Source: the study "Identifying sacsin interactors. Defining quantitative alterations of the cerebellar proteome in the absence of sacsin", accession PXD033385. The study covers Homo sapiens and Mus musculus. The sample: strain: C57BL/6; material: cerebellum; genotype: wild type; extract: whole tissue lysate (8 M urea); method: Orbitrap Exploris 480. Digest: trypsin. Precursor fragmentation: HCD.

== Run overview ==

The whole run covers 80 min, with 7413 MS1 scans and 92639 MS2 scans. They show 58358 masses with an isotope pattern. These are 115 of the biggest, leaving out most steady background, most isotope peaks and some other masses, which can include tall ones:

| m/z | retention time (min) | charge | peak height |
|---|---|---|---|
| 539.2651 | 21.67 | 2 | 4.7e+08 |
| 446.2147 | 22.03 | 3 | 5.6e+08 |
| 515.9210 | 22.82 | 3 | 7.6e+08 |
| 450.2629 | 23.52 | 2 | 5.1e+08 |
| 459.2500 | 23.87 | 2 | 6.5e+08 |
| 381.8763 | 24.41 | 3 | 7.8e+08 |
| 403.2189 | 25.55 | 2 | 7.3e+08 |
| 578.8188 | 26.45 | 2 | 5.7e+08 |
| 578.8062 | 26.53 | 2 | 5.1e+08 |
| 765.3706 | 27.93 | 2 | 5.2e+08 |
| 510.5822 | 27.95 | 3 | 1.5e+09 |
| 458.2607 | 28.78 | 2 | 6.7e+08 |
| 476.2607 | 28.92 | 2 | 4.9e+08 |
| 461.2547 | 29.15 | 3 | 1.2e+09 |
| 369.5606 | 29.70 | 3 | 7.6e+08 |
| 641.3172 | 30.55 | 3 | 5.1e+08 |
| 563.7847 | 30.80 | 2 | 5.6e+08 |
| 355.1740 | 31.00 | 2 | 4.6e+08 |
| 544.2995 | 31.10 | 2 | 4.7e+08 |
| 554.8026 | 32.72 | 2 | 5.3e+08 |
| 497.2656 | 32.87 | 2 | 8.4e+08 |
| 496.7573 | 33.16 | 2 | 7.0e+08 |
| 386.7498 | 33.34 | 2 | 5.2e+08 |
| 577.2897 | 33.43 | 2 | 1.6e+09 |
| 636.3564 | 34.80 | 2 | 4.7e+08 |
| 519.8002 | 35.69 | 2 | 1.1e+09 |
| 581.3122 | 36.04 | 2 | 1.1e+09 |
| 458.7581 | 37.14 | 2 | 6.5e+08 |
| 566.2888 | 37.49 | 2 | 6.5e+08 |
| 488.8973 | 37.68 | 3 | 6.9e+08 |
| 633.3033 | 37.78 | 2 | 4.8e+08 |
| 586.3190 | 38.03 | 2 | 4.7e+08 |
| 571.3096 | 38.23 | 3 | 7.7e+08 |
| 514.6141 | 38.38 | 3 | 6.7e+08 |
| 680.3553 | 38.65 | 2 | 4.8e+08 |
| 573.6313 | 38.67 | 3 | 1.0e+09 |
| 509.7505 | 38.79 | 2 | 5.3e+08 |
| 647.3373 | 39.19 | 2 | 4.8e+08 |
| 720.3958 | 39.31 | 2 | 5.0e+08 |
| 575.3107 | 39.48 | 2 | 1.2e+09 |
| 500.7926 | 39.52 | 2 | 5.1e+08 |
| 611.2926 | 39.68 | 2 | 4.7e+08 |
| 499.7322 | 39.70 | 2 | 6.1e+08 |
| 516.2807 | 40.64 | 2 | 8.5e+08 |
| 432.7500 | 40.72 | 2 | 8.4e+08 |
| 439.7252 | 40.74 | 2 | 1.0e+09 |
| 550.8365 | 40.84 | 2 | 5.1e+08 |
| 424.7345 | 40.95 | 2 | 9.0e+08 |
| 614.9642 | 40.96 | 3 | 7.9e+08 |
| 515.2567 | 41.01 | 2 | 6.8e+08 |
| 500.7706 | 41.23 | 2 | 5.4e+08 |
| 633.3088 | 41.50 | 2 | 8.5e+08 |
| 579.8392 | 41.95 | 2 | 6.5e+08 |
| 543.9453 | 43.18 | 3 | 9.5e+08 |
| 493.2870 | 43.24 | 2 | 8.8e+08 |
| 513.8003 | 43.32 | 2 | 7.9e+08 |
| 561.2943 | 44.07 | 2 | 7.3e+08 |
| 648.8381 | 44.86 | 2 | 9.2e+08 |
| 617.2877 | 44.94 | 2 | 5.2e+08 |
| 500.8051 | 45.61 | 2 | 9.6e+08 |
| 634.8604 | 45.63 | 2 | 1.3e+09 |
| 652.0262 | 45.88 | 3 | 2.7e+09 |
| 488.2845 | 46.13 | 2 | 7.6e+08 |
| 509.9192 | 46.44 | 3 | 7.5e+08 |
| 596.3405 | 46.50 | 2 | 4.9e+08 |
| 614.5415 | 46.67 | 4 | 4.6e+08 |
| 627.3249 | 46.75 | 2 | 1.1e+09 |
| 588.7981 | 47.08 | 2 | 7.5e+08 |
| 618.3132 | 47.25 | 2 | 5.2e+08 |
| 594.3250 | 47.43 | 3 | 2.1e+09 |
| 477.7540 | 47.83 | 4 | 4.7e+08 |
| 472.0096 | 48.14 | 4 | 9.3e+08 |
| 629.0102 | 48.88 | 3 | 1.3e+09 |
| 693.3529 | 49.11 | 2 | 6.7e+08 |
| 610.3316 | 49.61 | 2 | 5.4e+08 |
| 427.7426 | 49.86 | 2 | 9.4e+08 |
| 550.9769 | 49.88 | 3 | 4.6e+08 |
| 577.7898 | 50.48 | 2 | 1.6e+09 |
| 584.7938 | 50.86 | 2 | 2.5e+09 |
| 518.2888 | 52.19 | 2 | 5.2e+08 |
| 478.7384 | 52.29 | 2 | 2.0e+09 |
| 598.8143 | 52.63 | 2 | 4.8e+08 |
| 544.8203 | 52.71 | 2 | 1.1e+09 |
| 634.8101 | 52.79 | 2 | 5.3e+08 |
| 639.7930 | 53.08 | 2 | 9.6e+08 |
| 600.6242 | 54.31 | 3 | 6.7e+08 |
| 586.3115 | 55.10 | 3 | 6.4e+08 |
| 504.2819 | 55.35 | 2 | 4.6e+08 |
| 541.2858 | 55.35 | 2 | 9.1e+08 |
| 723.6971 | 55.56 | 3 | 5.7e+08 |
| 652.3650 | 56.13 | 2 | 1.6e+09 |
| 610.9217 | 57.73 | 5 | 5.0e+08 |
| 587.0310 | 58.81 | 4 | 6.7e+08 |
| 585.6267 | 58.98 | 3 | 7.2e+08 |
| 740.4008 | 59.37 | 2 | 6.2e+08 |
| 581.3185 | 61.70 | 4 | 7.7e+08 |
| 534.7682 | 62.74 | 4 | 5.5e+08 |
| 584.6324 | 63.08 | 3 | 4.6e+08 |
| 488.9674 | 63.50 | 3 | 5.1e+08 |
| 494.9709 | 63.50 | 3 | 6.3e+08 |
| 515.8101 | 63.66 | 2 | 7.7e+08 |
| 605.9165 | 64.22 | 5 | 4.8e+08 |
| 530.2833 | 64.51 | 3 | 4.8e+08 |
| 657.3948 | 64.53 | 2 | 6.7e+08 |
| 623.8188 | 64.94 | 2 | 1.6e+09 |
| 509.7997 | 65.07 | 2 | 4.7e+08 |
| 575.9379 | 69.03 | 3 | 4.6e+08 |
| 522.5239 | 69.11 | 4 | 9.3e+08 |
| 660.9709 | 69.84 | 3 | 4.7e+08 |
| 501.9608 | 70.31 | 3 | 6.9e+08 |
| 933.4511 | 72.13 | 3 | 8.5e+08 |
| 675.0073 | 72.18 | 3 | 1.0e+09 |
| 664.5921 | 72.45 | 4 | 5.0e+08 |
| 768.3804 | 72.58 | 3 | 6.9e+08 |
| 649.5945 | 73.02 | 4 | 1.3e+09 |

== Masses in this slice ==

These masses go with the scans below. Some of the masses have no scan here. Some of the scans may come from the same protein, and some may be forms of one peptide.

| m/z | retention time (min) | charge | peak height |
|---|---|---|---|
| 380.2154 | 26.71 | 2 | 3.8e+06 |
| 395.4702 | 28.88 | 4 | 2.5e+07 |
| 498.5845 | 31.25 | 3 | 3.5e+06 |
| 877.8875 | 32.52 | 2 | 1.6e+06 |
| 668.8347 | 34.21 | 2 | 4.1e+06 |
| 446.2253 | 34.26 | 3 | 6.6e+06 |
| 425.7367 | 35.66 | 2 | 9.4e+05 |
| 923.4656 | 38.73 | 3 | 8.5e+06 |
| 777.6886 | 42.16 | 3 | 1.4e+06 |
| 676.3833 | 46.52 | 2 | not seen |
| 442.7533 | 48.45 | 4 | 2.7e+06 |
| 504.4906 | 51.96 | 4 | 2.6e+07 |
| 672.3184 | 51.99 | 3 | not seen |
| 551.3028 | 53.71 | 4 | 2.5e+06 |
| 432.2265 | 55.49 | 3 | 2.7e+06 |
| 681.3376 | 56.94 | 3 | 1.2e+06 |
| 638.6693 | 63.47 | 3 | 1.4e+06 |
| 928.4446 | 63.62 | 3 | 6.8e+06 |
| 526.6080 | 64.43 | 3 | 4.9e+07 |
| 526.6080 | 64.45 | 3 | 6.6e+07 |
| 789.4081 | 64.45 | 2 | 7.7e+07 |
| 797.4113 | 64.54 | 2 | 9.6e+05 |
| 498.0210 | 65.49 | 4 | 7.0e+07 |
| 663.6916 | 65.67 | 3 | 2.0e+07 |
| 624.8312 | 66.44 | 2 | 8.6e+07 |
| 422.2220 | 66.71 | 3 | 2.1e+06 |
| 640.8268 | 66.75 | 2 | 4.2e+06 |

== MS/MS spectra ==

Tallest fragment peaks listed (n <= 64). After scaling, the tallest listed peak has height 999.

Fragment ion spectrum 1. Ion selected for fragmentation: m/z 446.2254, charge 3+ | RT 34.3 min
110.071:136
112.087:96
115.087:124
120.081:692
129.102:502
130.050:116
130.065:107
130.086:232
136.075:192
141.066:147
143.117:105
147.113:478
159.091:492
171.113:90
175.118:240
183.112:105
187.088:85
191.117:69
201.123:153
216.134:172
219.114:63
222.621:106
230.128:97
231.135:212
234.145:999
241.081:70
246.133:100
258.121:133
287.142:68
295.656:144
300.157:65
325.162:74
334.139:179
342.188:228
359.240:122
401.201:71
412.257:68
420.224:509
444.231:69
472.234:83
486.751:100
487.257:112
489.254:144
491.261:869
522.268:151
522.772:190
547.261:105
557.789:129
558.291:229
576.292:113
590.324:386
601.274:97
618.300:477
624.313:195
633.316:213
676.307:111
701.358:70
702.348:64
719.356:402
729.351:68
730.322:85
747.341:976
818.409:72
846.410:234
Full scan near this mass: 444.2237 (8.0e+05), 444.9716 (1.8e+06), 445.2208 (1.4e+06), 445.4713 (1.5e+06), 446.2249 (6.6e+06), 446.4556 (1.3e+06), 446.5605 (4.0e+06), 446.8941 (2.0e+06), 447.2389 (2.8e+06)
Fragment matches: [(147.113, "y1"), (234.145, "y2"), (420.224, "y3"), (491.261, "y4"), (246.133, "y4++"), (590.324, "y5"), (576.292, "y9++"), (633.316, "y10++"), (342.188, "b3"), (489.254, "b4"), (618.300, "b5"), (747.341, "b6"), (846.410, "b7"), (129.102, "y1-H2O"), (130.086, "y1-NH3"), (216.134, "y2-H2O"), (701.358, "y6-H2O"), (702.348, "y6-NH3"), (624.313, "y10-H2O++"), (325.162, "b3-NH3"), (472.234, "b4-NH3"), (601.274, "b5-NH3"), (818.409, "a7"), (143.117, "VA-CO internal"), (171.113, "VA internal"), (230.128, "AW-CO internal"), (258.121, "AW internal"), (300.157, "EVA internal"), (547.261, "NRFE internal"), (112.087, "immonium R-NH3"), (120.081, "immonium F"), (159.091, "immonium W")]
Candidate: ANRFEEVAWSK
Estimated probability: 99%
Alternatives: nothing close

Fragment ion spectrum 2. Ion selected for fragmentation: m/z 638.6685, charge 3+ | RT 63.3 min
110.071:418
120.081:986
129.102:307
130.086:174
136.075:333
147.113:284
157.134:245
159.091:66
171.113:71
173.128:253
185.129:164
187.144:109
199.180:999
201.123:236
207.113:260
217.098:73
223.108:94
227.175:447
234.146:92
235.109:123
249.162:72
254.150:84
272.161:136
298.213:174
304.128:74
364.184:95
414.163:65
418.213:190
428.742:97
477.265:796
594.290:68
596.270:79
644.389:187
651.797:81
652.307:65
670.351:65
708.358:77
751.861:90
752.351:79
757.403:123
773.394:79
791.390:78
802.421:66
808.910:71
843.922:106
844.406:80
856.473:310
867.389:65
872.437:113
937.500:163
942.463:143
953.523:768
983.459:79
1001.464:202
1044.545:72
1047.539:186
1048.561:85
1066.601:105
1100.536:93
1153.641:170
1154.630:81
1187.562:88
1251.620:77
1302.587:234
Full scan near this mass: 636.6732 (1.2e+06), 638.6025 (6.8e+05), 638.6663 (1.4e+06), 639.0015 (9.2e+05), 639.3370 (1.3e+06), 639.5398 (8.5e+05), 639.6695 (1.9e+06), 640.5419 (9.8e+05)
Fragment matches: [(147.113, "y1"), (644.389, "y5"), (856.473, "y7"), (428.742, "y7++"), (953.523, "y8"), (477.265, "y8++"), (1066.601, "y9"), (1153.641, "y10"), (235.109, "b2"), (129.102, "y1-H2O"), (130.086, "y1-NH3"), (217.098, "b2-H2O"), (304.128, "b3-H2O"), (207.113, "a2"), (364.184, "YLS internal"), (414.163, "SYY internal"), (120.081, "immonium F"), (136.075, "immonium Y")]
Candidate: FSSYYLSLPPDMRIPK
Estimated probability: 90%
Alternatives: nothing close

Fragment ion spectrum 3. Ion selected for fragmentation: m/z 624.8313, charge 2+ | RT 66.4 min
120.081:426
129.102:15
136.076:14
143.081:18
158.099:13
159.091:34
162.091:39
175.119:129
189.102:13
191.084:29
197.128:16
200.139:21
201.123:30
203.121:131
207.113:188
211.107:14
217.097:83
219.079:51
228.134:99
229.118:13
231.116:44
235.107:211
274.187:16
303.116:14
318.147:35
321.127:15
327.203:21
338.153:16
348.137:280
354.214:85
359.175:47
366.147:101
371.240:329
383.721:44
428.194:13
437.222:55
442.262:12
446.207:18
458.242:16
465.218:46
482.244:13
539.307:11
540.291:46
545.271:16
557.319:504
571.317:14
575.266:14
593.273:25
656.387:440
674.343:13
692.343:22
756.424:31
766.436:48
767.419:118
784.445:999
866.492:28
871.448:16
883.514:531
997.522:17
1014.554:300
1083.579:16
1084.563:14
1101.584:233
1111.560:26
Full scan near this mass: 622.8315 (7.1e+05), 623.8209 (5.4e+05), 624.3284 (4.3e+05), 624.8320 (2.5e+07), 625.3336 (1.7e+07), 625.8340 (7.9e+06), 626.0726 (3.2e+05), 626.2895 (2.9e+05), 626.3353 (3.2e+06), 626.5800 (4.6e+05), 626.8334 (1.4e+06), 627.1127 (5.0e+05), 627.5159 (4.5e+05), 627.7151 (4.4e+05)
Fragment matches: [(175.119, "y1"), (274.187, "y2"), (371.240, "y3"), (557.319, "y4"), (656.387, "y5"), (784.445, "y6"), (883.514, "y7"), (442.262, "y7++"), (1014.554, "y8"), (1101.584, "y9"), (235.107, "b2"), (366.147, "b3"), (465.218, "b4"), (593.273, "b5"), (692.343, "b6"), (354.214, "y3-NH3"), (539.307, "y4-H2O"), (540.291, "y4-NH3"), (767.419, "y6-NH3"), (866.492, "y7-NH3"), (997.522, "y8-NH3"), (1083.579, "y9-H2O"), (1084.563, "y9-NH3"), (217.097, "b2-H2O"), (348.137, "b3-H2O"), (575.266, "b5-H2O"), (207.113, "a2"), (338.153, "a3"), (437.222, "a4"), (191.084, "SM-CO internal"), (197.128, "PV internal"), (200.139, "VQ-CO internal"), (203.121, "MV-CO internal"), (219.079, "SM internal"), (228.134, "VQ internal"), (231.116, "MV internal"), (318.147, "SMV internal"), (327.203, "VQV internal"), (359.175, "MVQ internal"), (446.207, "SMVQ internal"), (458.242, "MVQV internal"), (120.081, "immonium F"), (159.091, "immonium W")]
Candidate: FSMVQVWPVR
Estimated probability: 99%
Alternatives: nothing close

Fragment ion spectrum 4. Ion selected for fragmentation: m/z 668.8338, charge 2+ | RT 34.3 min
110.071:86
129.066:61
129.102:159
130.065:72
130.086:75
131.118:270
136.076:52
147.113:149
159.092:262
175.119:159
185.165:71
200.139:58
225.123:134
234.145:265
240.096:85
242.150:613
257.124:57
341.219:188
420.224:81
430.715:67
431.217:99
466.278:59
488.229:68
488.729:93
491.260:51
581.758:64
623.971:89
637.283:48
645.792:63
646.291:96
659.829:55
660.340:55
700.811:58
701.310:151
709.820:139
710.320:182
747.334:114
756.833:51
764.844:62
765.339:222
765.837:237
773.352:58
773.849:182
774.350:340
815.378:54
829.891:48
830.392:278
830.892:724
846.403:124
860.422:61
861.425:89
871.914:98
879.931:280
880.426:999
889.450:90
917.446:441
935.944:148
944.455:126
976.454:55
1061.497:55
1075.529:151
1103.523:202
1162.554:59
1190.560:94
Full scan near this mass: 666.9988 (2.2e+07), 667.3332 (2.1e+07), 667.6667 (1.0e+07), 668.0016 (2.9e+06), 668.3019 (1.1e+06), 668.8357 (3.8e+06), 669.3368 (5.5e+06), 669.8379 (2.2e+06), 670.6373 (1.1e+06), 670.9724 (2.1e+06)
The same neutral mass as scan 1, in a different charge state and at about the same time. Shared peaks include that scan's b6, b7, y1, y2, y3 and y4.
Fragment matches: [(147.113, "y1"), (234.145, "y2"), (420.224, "y3"), (491.260, "y4"), (747.334, "b6"), (846.403, "b7"), (917.446, "b8"), (1103.523, "b9"), (1190.560, "b10"), (129.102, "y1-H2O"), (130.086, "y1-NH3"), (889.450, "a8"), (1075.529, "a9"), (1162.554, "a10"), (659.829, "parent-H2O++"), (159.092, "immonium W")]
Candidate: ANRFEEVAWSK
Estimated probability: 99%
Alternatives: nothing close

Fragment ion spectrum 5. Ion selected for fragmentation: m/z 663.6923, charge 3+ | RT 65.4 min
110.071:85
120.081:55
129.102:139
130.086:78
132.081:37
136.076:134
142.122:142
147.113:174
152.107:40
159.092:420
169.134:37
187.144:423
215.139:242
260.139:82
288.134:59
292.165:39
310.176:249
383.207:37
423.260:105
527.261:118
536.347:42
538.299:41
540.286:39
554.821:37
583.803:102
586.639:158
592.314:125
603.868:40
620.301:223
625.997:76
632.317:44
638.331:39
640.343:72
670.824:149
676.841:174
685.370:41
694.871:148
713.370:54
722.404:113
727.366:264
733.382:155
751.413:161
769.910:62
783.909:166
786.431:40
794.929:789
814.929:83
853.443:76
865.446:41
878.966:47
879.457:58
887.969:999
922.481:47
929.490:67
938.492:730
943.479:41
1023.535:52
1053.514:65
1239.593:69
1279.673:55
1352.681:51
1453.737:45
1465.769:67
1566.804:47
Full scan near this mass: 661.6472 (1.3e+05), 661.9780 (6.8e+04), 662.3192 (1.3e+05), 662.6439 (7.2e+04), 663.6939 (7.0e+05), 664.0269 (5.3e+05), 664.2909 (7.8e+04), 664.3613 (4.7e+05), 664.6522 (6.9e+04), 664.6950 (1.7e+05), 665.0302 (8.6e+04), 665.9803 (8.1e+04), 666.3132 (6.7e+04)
Fragment matches: [(147.113, "y1"), (310.176, "y2"), (423.260, "y3"), (536.347, "y4"), (722.404, "y6"), (853.443, "y7"), (638.331, "y10++"), (694.871, "y11++"), (751.413, "y12++"), (794.929, "y13++"), (887.969, "y14++"), (592.314, "y14+++"), (938.492, "y15++"), (625.997, "y15+++"), (215.139, "b2"), (1453.737, "b12"), (727.366, "b12++"), (1566.804, "b13"), (783.909, "b13++"), (129.102, "y1-H2O"), (130.086, "y1-NH3"), (292.165, "y2-H2O"), (878.966, "y14-H2O++"), (879.457, "y14-NH3++"), (929.490, "y15-H2O++"), (383.207, "b3-H2O"), (187.144, "a2"), (260.139, "TW-CO internal"), (288.134, "TW internal"), (110.071, "immonium H"), (136.076, "immonium Y"), (159.092, "immonium W")]
Candidate: ITWSIIREHMGEILYK
Estimated probability: 99%
Alternatives: nothing close

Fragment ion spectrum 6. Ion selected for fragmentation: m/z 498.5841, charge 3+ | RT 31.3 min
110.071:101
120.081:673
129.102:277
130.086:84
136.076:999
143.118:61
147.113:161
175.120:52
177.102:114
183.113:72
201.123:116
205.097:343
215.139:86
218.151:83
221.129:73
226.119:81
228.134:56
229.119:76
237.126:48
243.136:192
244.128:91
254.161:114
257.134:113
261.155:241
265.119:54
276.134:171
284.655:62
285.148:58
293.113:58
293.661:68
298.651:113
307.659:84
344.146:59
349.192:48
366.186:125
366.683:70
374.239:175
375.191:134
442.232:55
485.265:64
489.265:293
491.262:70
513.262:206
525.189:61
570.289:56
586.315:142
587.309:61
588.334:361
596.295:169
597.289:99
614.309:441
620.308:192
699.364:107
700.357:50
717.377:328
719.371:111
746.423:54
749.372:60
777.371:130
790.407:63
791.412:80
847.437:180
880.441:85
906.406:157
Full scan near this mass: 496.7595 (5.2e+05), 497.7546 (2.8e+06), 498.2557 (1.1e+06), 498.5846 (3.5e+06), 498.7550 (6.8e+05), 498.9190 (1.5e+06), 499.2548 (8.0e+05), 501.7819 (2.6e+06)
Fragment matches: [(147.113, "y1"), (261.155, "y2"), (374.239, "y3"), (489.265, "y4"), (588.334, "y5"), (717.377, "y6"), (880.441, "y7"), (254.161, "b2"), (513.262, "b4"), (257.134, "b4++"), (614.309, "b5"), (307.659, "b5++"), (777.371, "b6"), (906.406, "b7"), (129.102, "y1-H2O"), (130.086, "y1-NH3"), (244.128, "y2-NH3"), (699.364, "y6-H2O"), (700.357, "y6-NH3"), (596.295, "b5-H2O"), (298.651, "b5-H2O++"), (485.265, "a4"), (586.315, "a5"), (749.372, "a6"), (201.123, "EV-CO internal"), (228.134, "LN internal"), (229.119, "EV internal"), (237.126, "TY-CO internal"), (265.119, "TY internal"), (293.113, "YE internal"), (344.146, "EVD internal"), (442.232, "VDLN internal"), (136.076, "immonium Y")]
Candidate: PRMQTYEVDLNK
Estimated probability: 99%
Alternatives: nothing close

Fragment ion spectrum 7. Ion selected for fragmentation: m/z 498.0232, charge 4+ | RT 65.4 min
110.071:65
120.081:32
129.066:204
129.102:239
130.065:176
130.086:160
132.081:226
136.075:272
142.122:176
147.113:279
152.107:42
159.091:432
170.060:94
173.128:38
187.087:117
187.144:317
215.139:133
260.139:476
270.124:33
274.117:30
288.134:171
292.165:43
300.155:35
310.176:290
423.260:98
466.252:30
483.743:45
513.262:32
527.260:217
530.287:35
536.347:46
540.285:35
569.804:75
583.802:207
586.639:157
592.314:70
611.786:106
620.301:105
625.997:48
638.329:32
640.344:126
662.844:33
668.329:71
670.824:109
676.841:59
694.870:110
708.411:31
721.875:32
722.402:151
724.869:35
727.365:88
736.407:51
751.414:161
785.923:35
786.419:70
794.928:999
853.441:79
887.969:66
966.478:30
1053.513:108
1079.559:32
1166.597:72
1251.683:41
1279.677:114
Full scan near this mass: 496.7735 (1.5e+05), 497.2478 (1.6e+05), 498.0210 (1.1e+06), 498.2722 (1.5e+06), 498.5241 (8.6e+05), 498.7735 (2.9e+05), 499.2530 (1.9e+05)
The same neutral mass as scan 5, in a different charge state and at about the same time. The peaks in common include that scan's y7, y10++, y11++, y12++, y13++, y14++, y14+++ and y15+++.
Fragment matches: [(147.113, "y1"), (310.176, "y2"), (423.260, "y3"), (536.347, "y4"), (722.402, "y6"), (853.441, "y7"), (638.329, "y10++"), (694.870, "y11++"), (751.414, "y12++"), (794.928, "y13++"), (530.287, "y13+++"), (887.969, "y14++"), (592.314, "y14+++"), (625.997, "y15+++"), (215.139, "b2"), (662.844, "b11++"), (727.365, "b12++"), (129.102, "y1-H2O"), (130.086, "y1-NH3"), (292.165, "y2-H2O"), (785.923, "y13-H2O++"), (786.419, "y13-NH3++"), (187.144, "a2"), (260.139, "TW-CO internal"), (270.124, "TW-H2O internal"), (274.117, "WS internal"), (288.134, "TW internal"), (300.155, "GEI internal"), (110.071, "immonium H"), (136.075, "immonium Y"), (159.091, "immonium W")]
Candidate: ITWSIIREHMGEILYK
Estimated probability: 90%
Alternatives: nothing close

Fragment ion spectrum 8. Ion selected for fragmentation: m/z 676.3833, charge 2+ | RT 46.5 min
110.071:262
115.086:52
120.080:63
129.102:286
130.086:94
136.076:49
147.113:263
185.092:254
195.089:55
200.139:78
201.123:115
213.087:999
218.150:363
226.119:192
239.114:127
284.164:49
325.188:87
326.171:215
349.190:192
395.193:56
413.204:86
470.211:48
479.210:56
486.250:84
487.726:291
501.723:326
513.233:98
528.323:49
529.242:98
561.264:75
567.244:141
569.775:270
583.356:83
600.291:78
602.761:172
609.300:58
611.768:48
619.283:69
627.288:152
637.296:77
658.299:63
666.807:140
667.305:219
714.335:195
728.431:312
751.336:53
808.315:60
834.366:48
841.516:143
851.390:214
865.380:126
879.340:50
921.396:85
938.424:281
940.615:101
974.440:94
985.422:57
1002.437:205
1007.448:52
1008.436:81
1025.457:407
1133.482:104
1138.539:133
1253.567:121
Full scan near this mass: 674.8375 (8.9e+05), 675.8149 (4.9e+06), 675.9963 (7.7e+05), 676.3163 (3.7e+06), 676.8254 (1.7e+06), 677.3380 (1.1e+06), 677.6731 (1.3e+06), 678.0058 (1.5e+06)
Fragment matches: no ion series assigned
Candidate: none found

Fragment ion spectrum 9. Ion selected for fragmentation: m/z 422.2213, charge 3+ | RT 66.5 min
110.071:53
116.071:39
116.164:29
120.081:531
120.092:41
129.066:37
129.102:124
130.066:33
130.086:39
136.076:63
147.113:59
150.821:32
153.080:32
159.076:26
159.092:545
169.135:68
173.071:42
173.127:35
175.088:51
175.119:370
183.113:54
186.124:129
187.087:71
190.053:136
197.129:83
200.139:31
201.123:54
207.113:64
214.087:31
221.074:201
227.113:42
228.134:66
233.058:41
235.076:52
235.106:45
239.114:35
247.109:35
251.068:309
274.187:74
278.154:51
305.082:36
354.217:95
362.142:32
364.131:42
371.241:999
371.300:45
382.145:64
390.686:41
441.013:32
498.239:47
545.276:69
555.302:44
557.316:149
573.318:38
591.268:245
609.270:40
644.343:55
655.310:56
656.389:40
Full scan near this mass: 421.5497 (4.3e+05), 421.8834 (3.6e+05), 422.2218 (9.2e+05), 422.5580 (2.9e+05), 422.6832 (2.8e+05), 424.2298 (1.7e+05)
Against scan 3, this peptide measures about 15.99 Da heavier. Recurring here: scan 3's b2, y1, y2, y3, y4 and y5. Shifted by that mass: scan 3's b3 to 382.145, b5 to 609.270.
Fragment matches: [(175.119, "y1"), (274.187, "y2"), (371.241, "y3"), (186.124, "y3++"), (557.316, "y4"), (656.389, "y5"), (235.106, "b2"), (382.145, "b3"), (609.270, "b5"), (354.217, "y3-NH3"), (364.131, "b3-H2O"), (644.343, "b6-CH4SO"), (207.113, "a2"), (169.135, "PV-CO internal"), (197.129, "PV internal"), (200.139, "VQ-CO internal"), (228.134, "VQ internal"), (235.076, "SM[Oxidation] internal"), (247.109, "M[Oxidation]V internal"), (120.081, "immonium F"), (159.092, "immonium W")]
Candidate: FSM[Oxidation]VQVWPVR
Estimated probability: 99%
Alternatives: nothing close

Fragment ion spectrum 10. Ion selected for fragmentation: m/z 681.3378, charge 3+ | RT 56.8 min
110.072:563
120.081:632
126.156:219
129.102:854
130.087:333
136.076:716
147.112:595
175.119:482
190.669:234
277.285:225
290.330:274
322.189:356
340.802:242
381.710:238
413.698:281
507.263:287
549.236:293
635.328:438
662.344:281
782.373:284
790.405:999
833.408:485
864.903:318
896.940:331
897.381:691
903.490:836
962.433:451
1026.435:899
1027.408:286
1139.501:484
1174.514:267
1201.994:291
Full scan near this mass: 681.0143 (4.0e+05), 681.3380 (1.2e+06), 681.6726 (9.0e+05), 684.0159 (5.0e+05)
Fragment matches: [(175.119, "y1"), (322.189, "y2"), (507.263, "y4"), (635.328, "y5"), (782.373, "y6"), (897.381, "y7"), (1026.435, "y8"), (1139.501, "y9"), (662.344, "b6"), (790.405, "b7"), (903.490, "b8"), (962.433, "y8-CH4SO"), (120.081, "immonium F"), (136.076, "immonium Y")]
Candidate: IKADYAQLLEDM[Oxidation]QNAFR
Estimated probability: 99%
Alternatives: nothing close

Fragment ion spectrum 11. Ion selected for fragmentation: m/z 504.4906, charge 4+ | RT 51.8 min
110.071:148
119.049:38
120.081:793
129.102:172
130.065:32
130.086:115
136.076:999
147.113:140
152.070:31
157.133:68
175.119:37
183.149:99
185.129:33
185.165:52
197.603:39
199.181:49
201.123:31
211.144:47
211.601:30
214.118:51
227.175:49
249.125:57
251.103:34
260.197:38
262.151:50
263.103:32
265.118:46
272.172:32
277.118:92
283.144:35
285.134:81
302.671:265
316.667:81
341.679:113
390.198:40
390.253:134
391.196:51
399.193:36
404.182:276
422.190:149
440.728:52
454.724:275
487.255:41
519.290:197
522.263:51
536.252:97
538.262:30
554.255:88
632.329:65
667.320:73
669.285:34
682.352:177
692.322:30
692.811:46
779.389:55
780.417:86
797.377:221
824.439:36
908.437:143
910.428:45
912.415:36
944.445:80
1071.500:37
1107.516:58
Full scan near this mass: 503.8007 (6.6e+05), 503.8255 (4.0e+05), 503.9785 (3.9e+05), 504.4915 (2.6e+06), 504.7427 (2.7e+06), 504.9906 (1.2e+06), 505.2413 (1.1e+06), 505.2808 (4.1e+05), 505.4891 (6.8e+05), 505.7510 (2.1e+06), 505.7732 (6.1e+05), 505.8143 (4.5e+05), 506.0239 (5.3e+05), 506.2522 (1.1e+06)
Fragment matches: [(147.113, "y1"), (390.253, "y3"), (519.290, "y4"), (682.352, "y5"), (341.679, "y5++"), (797.377, "y6"), (399.193, "y6++"), (944.445, "y7"), (1107.516, "y8"), (554.255, "y8++"), (692.322, "y10++"), (285.134, "b2"), (422.190, "b3"), (211.601, "b3++"), (632.329, "b5"), (316.667, "b5++"), (779.389, "b6"), (390.198, "b6++"), (908.437, "b7"), (454.724, "b7++"), (1071.500, "b8"), (536.252, "b8++"), (129.102, "y1-H2O"), (130.086, "y1-NH3"), (404.182, "b3-H2O"), (183.149, "PL-CO internal"), (211.144, "PL internal"), (249.125, "FE-CO internal"), (263.103, "FD internal"), (277.118, "FE internal"), (487.255, "PLFE internal"), (110.071, "immonium H"), (120.081, "immonium F"), (136.076, "immonium Y")]
Candidate: HFHPLFEYFDYESRK
Estimated probability: 99%
Alternatives: nothing close

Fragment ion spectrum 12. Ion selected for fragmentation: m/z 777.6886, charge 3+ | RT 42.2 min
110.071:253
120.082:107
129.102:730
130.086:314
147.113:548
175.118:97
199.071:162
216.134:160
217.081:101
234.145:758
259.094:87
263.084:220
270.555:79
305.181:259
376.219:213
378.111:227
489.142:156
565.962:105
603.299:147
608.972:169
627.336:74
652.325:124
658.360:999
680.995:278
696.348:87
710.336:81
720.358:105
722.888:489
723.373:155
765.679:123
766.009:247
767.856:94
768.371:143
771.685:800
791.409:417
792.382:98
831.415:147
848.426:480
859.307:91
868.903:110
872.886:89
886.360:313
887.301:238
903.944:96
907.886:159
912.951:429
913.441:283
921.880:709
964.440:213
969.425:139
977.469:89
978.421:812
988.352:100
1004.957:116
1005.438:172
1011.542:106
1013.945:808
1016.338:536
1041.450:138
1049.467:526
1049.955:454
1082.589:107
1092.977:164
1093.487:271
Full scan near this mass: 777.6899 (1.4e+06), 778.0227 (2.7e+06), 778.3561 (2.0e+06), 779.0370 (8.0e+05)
Fragment matches: [(147.113, "y1"), (234.145, "y2"), (305.181, "y3"), (376.219, "y4"), (848.426, "y8"), (658.360, "y12++"), (722.888, "y13++"), (791.409, "y14++"), (912.951, "y16++"), (977.469, "y17++"), (680.995, "y18+++"), (378.111, "b3"), (887.301, "b7"), (1016.338, "b8"), (886.360, "b14++"), (921.880, "b15++"), (978.421, "b16++"), (1013.945, "b17++"), (1049.467, "b18++"), (1092.977, "b19++"), (129.102, "y1-H2O"), (130.086, "y1-NH3"), (216.134, "y2-H2O"), (831.415, "y8-NH3"), (903.944, "y16-H2O++"), (489.142, "b4-H2O"), (969.425, "b16-H2O++"), (1005.438, "b17-NH3++"), (263.084, "a2"), (859.307, "a7"), (988.352, "a8"), (771.685, "parent-H2O+++"), (199.071, "SE-H2O internal"), (217.081, "SE internal"), (259.094, "EE internal"), (110.071, "immonium H"), (120.082, "immonium F"), (1093.487, "b19++ iso1")]
Candidate: C[Pyro-carbamidomethyl]FSEENHEPLRTQC[Carbamidomethyl]ALAASK
Estimated probability: 70%
Alternatives: anything else (confidence 30%)

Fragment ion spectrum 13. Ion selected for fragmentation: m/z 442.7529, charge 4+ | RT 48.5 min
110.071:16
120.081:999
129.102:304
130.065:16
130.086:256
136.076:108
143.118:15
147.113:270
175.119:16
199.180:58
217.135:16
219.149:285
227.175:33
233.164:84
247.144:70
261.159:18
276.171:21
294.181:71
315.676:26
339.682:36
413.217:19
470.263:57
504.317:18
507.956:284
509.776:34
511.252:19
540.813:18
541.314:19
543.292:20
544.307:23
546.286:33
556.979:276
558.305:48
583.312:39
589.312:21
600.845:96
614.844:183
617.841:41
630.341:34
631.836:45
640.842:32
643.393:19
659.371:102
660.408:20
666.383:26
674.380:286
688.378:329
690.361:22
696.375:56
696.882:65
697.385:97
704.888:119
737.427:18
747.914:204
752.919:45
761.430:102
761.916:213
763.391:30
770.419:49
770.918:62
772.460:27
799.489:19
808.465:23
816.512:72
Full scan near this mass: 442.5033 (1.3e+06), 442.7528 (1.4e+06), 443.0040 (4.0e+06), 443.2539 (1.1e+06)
Fragment matches: [(147.113, "y1"), (294.181, "y2"), (504.317, "y4"), (816.512, "y7"), (540.813, "y9++"), (704.888, "y12++"), (470.263, "y12+++"), (761.430, "y13++"), (507.956, "y13+++"), (556.979, "y14+++"), (247.144, "b2"), (688.378, "b6"), (129.102, "y1-H2O"), (130.086, "y1-NH3"), (276.171, "y2-H2O"), (643.393, "y5-NH3"), (799.489, "y7-NH3"), (696.375, "y12-NH3++"), (752.919, "y13-NH3++"), (219.149, "a2"), (233.164, "FL-CO internal"), (261.159, "FL internal"), (120.081, "immonium F"), (136.076, "immonium Y"), (541.314, "y9++ iso1"), (696.882, "y12-NH3++ iso1"), (697.385, "y12-NH3++ iso2")]
Candidate: VFLGRDTYGVRPLFK
Estimated probability: 99%
Alternatives: nothing close

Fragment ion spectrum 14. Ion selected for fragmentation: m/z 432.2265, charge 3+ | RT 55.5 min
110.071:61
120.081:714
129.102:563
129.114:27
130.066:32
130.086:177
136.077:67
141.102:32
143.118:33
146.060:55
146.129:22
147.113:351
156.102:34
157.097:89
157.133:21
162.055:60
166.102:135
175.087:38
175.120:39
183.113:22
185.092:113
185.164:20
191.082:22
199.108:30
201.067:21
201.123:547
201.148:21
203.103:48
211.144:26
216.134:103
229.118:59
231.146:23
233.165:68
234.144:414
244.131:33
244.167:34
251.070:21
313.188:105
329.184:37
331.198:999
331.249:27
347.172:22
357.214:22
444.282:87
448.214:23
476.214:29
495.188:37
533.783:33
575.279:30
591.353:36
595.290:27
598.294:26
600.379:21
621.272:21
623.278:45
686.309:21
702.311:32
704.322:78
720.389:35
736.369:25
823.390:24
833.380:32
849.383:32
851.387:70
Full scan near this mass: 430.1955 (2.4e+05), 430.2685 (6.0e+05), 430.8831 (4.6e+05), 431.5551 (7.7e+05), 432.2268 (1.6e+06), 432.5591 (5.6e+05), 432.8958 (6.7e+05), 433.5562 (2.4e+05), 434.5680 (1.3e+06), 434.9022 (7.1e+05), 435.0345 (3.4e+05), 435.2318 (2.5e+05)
Fragment matches: [(147.113, "y1"), (234.144, "y2"), (331.198, "y3"), (166.102, "y3++"), (444.282, "y4"), (591.353, "y5"), (720.389, "y6"), (533.783, "y8++"), (229.118, "b2"), (357.214, "b3"), (575.279, "b4"), (704.322, "b5"), (851.387, "b6"), (129.102, "y1-H2O"), (130.086, "y1-NH3"), (216.134, "y2-H2O"), (313.188, "y3-H2O"), (157.097, "y3-H2O++"), (686.309, "b5-H2O"), (833.380, "b6-H2O"), (201.123, "a2"), (185.092, "PS internal"), (211.144, "IP internal"), (347.172, "KW[Dioxidation] internal"), (476.214, "KW[Dioxidation]E internal"), (495.188, "W[Dioxidation]EF internal"), (623.278, "KW[Dioxidation]EF internal"), (120.081, "immonium F")]
Candidate: DIKW[Dioxidation]EFIPSK
Estimated probability: 90%
Alternatives: nothing close

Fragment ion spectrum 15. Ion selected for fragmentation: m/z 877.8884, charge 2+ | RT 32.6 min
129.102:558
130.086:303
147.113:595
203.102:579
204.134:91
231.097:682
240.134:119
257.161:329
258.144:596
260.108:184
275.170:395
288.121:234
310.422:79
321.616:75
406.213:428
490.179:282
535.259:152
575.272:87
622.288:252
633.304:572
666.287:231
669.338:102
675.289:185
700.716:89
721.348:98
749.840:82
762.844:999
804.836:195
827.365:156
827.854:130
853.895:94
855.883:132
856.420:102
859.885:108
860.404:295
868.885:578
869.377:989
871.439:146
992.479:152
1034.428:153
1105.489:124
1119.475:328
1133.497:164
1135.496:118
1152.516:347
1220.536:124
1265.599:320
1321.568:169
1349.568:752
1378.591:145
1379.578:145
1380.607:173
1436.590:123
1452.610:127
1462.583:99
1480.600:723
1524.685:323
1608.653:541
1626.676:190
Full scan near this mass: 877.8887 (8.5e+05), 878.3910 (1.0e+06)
Fragment matches: [(147.113, "y1"), (275.170, "y2"), (406.213, "y3"), (535.259, "y4"), (622.288, "y5"), (721.348, "y6"), (992.479, "y8"), (1152.516, "y9"), (1265.599, "y10"), (633.304, "y10++"), (1380.607, "y11"), (1524.685, "y13"), (762.844, "y13++"), (827.365, "y14++"), (231.097, "b2"), (288.121, "b3"), (490.179, "b5"), (1034.428, "b9"), (1133.497, "b10"), (1220.536, "b11"), (1349.568, "b12"), (675.289, "b12++"), (1480.600, "b13"), (1608.653, "b14"), (804.836, "b14++"), (129.102, "y1-H2O"), (130.086, "y1-NH3"), (257.161, "y2-H2O"), (258.144, "y2-NH3"), (1135.496, "y9-NH3"), (666.287, "b12-H2O++"), (1462.583, "b13-H2O"), (203.102, "a2"), (1105.489, "a10"), (1321.568, "a12"), (1452.610, "a13"), (868.885, "parent-H2O++"), (869.377, "parent-NH3++"), (260.108, "MQ internal")]
Candidate: TEGSDLC[Carbamidomethyl]DRVSEMQK
Estimated probability: 98%
Alternatives: nothing close

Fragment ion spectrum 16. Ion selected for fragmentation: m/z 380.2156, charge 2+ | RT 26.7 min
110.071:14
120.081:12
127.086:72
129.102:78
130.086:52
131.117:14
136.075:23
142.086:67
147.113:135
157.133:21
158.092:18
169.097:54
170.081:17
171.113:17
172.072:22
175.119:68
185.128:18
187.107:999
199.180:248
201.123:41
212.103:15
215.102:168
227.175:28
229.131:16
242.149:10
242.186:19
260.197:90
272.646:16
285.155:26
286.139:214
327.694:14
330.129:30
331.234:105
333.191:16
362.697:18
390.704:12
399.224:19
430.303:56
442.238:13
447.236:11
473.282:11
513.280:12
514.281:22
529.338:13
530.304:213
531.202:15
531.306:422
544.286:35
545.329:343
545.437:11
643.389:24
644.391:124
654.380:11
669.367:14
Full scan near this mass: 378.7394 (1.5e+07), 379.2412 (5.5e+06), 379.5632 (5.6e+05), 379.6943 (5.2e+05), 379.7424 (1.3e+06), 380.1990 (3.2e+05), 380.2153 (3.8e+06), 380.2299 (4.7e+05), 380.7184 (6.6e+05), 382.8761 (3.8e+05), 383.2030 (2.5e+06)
Fragment matches: [(147.113, "y1"), (260.197, "y2"), (331.234, "y3"), (430.303, "y4"), (545.329, "y5"), (644.391, "y6"), (215.102, "b2"), (330.129, "b3"), (129.102, "y1-H2O"), (130.086, "y1-NH3"), (242.186, "y2-H2O"), (187.107, "a2"), (157.133, "AL-CO internal"), (171.113, "VA internal"), (185.128, "AL internal"), (286.139, "DVA internal"), (399.224, "DVAL internal")]
Candidate: DVDVALK
Estimated probability: 99%
Alternatives: nothing close

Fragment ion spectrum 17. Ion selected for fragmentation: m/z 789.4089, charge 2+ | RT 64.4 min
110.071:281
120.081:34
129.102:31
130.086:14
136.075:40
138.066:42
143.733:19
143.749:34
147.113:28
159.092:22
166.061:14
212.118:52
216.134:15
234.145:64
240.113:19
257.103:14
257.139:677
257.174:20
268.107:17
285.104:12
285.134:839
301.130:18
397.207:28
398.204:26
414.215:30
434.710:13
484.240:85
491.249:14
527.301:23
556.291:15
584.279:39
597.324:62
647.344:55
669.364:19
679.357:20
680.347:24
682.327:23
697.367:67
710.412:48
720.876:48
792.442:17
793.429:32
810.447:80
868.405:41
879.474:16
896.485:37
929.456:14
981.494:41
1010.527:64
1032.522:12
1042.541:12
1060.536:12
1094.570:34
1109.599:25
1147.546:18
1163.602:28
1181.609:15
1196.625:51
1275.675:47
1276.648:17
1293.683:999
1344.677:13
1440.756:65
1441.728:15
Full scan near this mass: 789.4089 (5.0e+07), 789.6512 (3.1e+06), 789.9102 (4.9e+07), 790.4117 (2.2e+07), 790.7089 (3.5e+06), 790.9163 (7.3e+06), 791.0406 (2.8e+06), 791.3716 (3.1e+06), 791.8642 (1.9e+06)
Fragment matches: [(147.113, "y1"), (234.145, "y2"), (397.207, "y3"), (484.240, "y4"), (597.324, "y5"), (710.412, "y6"), (896.485, "y7"), (1010.527, "y8"), (1109.599, "y9"), (1196.625, "y10"), (1293.683, "y11"), (647.344, "y11++"), (1440.756, "y12"), (720.876, "y12++"), (285.134, "b2"), (682.327, "b6"), (868.405, "b7"), (434.710, "b7++"), (981.494, "b8"), (491.249, "b8++"), (1094.570, "b9"), (1181.609, "b10"), (1344.677, "b11"), (129.102, "y1-H2O"), (130.086, "y1-NH3"), (216.134, "y2-H2O"), (879.474, "y7-NH3"), (1275.675, "y11-H2O"), (1276.648, "y11-NH3"), (1163.602, "b10-H2O"), (257.139, "a2"), (301.130, "NW internal"), (398.204, "PSVN internal"), (414.215, "NWL internal"), (527.301, "NWLI internal"), (584.279, "PSVNW internal"), (697.367, "PSVNWL internal"), (110.071, "immonium H"), (120.081, "immonium F"), (136.075, "immonium Y"), (159.092, "immonium W")]
Candidate: HFPSVNWLISYSK
Estimated probability: 99%
Alternatives: nothing close

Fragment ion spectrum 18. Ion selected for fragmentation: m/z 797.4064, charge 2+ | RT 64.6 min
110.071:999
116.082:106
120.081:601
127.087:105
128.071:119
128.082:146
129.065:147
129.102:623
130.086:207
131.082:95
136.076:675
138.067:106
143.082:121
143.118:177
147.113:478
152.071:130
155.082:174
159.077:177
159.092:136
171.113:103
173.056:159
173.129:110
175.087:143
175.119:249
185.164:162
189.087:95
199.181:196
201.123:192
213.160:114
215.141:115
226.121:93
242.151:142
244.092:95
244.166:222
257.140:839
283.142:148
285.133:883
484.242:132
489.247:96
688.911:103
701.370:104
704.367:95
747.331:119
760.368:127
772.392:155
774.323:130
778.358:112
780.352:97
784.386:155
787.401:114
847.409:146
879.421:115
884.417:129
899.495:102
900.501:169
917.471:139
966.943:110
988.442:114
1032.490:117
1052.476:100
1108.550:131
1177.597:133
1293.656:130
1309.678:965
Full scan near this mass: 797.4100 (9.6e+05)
Fragment matches: [(147.113, "y1"), (484.242, "y4"), (1309.678, "y11"), (285.133, "b2"), (884.417, "b7"), (129.102, "y1-H2O"), (130.086, "y1-NH3"), (1108.550, "y9-NH3"), (257.140, "a2"), (173.129, "IS-CO internal"), (201.123, "IS internal"), (110.071, "immonium H"), (120.081, "immonium F"), (136.076, "immonium Y"), (159.092, "immonium W")]
Candidate: HFPSVNW[Oxidation]LISYSK
Estimated probability: 30%
Alternatives: HFP[Oxidation]SVNWLISYSK (confidence 10%); anything else (confidence 60%)
These differ only in where the modification sits.

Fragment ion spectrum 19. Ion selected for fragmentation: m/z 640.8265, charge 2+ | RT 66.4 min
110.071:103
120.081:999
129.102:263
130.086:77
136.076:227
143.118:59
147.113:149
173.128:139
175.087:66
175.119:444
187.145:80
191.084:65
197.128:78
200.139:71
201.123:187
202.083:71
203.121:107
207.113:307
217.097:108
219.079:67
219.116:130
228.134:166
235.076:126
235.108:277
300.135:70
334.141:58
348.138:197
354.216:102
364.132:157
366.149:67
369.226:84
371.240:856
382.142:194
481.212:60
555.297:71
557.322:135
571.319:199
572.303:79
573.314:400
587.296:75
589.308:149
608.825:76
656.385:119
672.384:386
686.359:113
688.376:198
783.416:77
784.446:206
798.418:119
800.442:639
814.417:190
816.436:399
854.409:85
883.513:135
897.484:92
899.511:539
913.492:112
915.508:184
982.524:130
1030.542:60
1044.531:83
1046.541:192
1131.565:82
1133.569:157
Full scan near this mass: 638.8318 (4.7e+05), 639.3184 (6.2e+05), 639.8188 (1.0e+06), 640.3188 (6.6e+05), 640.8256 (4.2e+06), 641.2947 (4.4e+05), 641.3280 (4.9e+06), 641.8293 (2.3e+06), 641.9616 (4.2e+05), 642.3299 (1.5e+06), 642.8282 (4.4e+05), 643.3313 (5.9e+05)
Compared with scan 9, the neutral mass is about 16.00 Da heavier. Recurring here: scan 9's b2, b3, y1 and y3. Moved by the same mass: scan 9's y4 to 573.314, y5 to 672.384.
Fragment matches: [(175.119, "y1"), (371.240, "y3"), (573.314, "y4"), (672.384, "y5"), (800.442, "y6"), (899.511, "y7"), (1046.541, "y8"), (1133.569, "y9"), (235.108, "b2"), (382.142, "b3"), (481.212, "b4"), (354.216, "y3-NH3"), (783.416, "y6-NH3"), (217.097, "b2-H2O"), (364.132, "b3-H2O"), (207.113, "a2"), (608.825, "parent-CH4SO++"), (197.128, "PV internal"), (200.139, "VQ-CO internal"), (228.134, "VQ internal"), (235.076, "SM[Oxidation] internal"), (300.135, "W[Oxidation]P internal"), (334.141, "SM[Oxidation]V internal"), (120.081, "immonium F")]
Candidate: FSM[Oxidation]VQVW[Oxidation]PVR
Estimated probability: 75%
Alternatives: anything else (confidence 25%)

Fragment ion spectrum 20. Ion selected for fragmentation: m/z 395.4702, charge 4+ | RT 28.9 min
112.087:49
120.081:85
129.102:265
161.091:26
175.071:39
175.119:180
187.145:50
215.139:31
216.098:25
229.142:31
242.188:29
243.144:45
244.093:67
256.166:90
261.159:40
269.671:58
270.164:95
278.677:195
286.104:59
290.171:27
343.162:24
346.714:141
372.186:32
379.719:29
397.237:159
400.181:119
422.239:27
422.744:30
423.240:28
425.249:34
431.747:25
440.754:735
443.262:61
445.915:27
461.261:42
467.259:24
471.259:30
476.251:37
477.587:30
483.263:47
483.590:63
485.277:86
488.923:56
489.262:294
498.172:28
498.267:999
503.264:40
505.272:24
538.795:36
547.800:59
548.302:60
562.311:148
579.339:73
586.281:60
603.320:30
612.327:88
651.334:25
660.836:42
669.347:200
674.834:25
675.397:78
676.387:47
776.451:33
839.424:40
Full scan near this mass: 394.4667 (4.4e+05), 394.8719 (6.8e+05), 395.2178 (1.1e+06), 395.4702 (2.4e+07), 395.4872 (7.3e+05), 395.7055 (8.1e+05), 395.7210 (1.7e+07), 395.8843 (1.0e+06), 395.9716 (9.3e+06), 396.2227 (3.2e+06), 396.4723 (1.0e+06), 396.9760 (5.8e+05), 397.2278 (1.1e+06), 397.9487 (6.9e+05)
Fragment matches: [(175.119, "y1"), (579.339, "y4"), (290.171, "y4++"), (346.714, "y5++"), (397.237, "y6++"), (440.754, "y7++"), (498.267, "y8++"), (547.800, "y9++"), (612.327, "y10++"), (669.347, "y11++"), (489.262, "y12+++"), (242.188, "b2"), (485.277, "b4"), (461.261, "y3-NH3"), (562.311, "y4-NH3"), (675.397, "y5-NH3"), (776.451, "y6-NH3"), (431.747, "y7-H2O++"), (538.795, "y9-H2O++"), (603.320, "y10-H2O++"), (660.836, "y11-NH3++"), (467.259, "b4-H2O"), (187.145, "TL-CO internal"), (215.139, "TL internal"), (216.098, "NE-CO internal"), (243.144, "KN internal"), (244.093, "NE internal"), (343.162, "NEV internal"), (372.186, "KNE internal"), (471.259, "KNEV internal"), (112.087, "immonium R-NH3"), (120.081, "immonium F"), (548.302, "y9++ iso1")]
Candidate: IKNEVDSTLTFRR
Estimated probability: 99%
Alternatives: nothing close

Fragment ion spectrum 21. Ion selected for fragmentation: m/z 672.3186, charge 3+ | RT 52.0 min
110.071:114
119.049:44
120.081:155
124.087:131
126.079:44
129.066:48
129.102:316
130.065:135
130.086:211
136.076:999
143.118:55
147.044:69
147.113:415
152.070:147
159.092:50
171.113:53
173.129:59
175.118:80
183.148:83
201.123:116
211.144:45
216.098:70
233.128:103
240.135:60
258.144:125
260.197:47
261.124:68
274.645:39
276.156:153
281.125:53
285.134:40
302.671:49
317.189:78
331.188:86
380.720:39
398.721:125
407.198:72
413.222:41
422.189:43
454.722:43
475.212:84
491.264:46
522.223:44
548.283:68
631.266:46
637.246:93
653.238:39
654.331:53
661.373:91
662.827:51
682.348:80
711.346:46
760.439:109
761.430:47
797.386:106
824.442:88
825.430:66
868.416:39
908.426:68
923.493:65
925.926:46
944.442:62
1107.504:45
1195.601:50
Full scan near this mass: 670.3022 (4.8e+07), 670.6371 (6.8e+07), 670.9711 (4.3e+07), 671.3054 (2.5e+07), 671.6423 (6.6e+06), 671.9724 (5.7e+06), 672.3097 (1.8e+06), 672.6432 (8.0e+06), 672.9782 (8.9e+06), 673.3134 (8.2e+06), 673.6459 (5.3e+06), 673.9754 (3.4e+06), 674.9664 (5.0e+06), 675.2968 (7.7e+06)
Same neutral mass as scan 11, in a different charge state and at about the same time. The peaks in common include that scan's b3, b7, b7++, y1, y5, y6, y7 and y8.
Fragment matches: [(147.113, "y1"), (682.348, "y5"), (797.386, "y6"), (944.442, "y7"), (1107.504, "y8"), (285.134, "b2"), (422.189, "b3"), (908.426, "b7"), (454.722, "b7++"), (129.102, "y1-H2O"), (130.086, "y1-NH3"), (925.926, "b14-H2O++"), (110.071, "immonium H"), (120.081, "immonium F"), (136.076, "immonium Y")]
Candidate: HFHPLFEYFDYESRK
Estimated probability: 99%
Alternatives: nothing close

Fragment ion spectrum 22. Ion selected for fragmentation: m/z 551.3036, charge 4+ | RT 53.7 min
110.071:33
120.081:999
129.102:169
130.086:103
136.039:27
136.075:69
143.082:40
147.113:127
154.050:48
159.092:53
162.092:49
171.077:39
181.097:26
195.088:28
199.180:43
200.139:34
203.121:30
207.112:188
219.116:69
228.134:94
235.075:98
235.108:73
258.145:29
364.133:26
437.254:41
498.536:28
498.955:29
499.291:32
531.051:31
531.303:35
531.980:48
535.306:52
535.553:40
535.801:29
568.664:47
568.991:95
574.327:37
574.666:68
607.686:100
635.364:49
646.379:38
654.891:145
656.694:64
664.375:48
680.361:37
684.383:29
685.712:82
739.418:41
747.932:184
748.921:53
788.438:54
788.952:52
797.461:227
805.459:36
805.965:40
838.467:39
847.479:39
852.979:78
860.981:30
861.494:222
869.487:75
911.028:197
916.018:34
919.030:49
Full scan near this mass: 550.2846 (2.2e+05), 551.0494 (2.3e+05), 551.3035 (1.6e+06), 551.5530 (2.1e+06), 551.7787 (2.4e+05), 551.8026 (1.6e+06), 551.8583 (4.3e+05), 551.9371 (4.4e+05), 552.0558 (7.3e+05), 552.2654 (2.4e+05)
Fragment matches: [(147.113, "y1"), (654.891, "y11++"), (747.932, "y12++"), (498.955, "y12+++"), (797.461, "y13++"), (531.980, "y13+++"), (861.494, "y14++"), (574.666, "y14+++"), (911.028, "y15++"), (607.686, "y15+++"), (656.694, "y16+++"), (685.712, "y17+++"), (235.108, "b2"), (129.102, "y1-H2O"), (130.086, "y1-NH3"), (258.145, "y2-H2O"), (646.379, "y11-NH3++"), (739.418, "y12-NH3++"), (788.952, "y13-NH3++"), (852.979, "y14-NH3++"), (364.133, "b3-H2O"), (207.112, "a2"), (535.306, "parent-CH4SO++++"), (200.139, "VQ-CO internal"), (228.134, "VQ internal"), (235.075, "SM[Oxidation] internal"), (120.081, "immonium F"), (159.092, "immonium W"), (499.291, "y12+++ iso1"), (535.553, "parent-CH4SO++++ iso1"), (535.801, "parent-CH4SO++++ iso2")]
Candidate: FSM[Oxidation]VQVWPVRQVRPVTEK
Estimated probability: 90%
Alternatives: nothing close

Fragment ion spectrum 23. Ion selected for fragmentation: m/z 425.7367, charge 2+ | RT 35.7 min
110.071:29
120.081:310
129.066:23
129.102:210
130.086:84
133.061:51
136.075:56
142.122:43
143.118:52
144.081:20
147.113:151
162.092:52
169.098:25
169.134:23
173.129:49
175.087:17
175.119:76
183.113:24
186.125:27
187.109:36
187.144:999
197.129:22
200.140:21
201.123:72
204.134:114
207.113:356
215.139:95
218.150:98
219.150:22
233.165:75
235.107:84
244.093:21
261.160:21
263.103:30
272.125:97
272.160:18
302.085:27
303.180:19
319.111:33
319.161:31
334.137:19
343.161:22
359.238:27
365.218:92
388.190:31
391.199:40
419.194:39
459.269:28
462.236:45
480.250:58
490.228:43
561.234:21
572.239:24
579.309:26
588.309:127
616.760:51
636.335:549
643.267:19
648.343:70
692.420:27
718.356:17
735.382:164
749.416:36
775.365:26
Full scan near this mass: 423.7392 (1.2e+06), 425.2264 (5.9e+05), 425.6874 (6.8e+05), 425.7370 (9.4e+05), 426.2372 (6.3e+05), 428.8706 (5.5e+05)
Fragment matches: [(147.113, "y1"), (218.150, "y2"), (365.218, "y3"), (579.309, "y5"), (636.335, "y6"), (749.416, "y7"), (215.139, "b2"), (272.160, "b3"), (129.102, "y1-H2O"), (130.086, "y1-NH3"), (200.140, "y2-H2O"), (201.123, "y2-NH3"), (462.236, "y4-H2O"), (197.129, "b2-H2O"), (187.144, "a2"), (235.107, "DF-CO internal"), (263.103, "DF internal"), (272.125, "GVD internal"), (334.137, "DFA internal"), (419.194, "GVDF internal"), (120.081, "immonium F"), (219.150, "y2 iso1")]
Candidate: TIGVDFAK
Estimated probability: 99%
Alternatives: nothing close

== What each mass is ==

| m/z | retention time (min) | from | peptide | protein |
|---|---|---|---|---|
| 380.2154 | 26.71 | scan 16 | DVDVALK | Tln2 |
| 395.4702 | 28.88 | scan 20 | IKNEVDSTLTFRR | Sdhb |
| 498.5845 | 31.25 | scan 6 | PRMQTYEVDLNK | Sdhb |
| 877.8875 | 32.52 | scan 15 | TEGSDLC[Carbamidomethyl]DRVSEMQK | Rpn1 |
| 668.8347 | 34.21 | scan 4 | ANRFEEVAWSK | Nlgn3 |
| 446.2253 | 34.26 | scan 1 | ANRFEEVAWSK | Nlgn3 |
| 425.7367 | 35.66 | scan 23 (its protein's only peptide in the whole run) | TIGVDFAK | Rbm5 (rests on one peptide) |
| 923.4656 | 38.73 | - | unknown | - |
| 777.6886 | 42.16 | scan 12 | C[Pyro-carbamidomethyl]FSEENHEPLRTQC[Carbamidomethyl]ALAASK (uncertain) | Vps35, if the peptide is right |
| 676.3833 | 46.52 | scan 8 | unknown | - |
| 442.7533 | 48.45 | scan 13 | VFLGRDTYGVRPLFK | Asns |
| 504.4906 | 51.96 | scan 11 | HFHPLFEYFDYESRK | Vps35 |
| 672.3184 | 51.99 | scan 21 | HFHPLFEYFDYESRK | Vps35 |
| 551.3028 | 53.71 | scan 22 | FSM[Oxidation]VQVWPVRQVRPVTEK | Atp6v1a |
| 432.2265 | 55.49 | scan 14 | DIKW[Dioxidation]EFIPSK | Atp6v1a |
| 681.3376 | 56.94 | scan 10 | IKADYAQLLEDM[Oxidation]QNAFR | Atp6v1a |
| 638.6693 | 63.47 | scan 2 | FSSYYLSLPPDMRIPK | Asns |
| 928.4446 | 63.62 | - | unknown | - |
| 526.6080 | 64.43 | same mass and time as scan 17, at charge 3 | HFPSVNWLISYSK | Atp6v1a |
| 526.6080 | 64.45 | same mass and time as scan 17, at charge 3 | HFPSVNWLISYSK | Atp6v1a |
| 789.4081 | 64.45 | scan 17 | HFPSVNWLISYSK | Atp6v1a |
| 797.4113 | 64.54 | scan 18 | HFPSVNW[Oxidation]LISYSK (only a guess) | Atp6v1a, if the peptide is right |
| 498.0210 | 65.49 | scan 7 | ITWSIIREHMGEILYK | Atp6v1a |
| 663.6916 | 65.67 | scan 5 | ITWSIIREHMGEILYK | Atp6v1a |
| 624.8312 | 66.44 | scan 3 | FSMVQVWPVR | Atp6v1a |
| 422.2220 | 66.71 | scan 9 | FSM[Oxidation]VQVWPVR | Atp6v1a |
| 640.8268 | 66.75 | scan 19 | FSM[Oxidation]VQVW[Oxidation]PVR (uncertain) | Atp6v1a, if the peptide is right |

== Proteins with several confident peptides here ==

- Scans 2 and 13: 2 peptides of Asparagine synthetase [glutamine-hydrolyzing] (Asns, Q61024). These scans cover residues 133-147 and 425-440 of its 561 residues.
- Scans 3, 5, 7, 9, 10, 14, 17 and 22: 6 peptides of V-type proton ATPase catalytic subunit A (Atp6v1a, P50516). These scans cover residues 130-139, 203-220, 444-456, 565-580 and 597-613 of its 617 residues. Scans 18 and 19 may belong here too.
- Scans 6 and 20: 2 peptides of Succinate dehydrogenase [ubiquinone] iron-sulfur subunit, mitochondrial (Sdhb, Q9CQA3). These scans cover residues 58-69 and 81-93 of its 282 residues.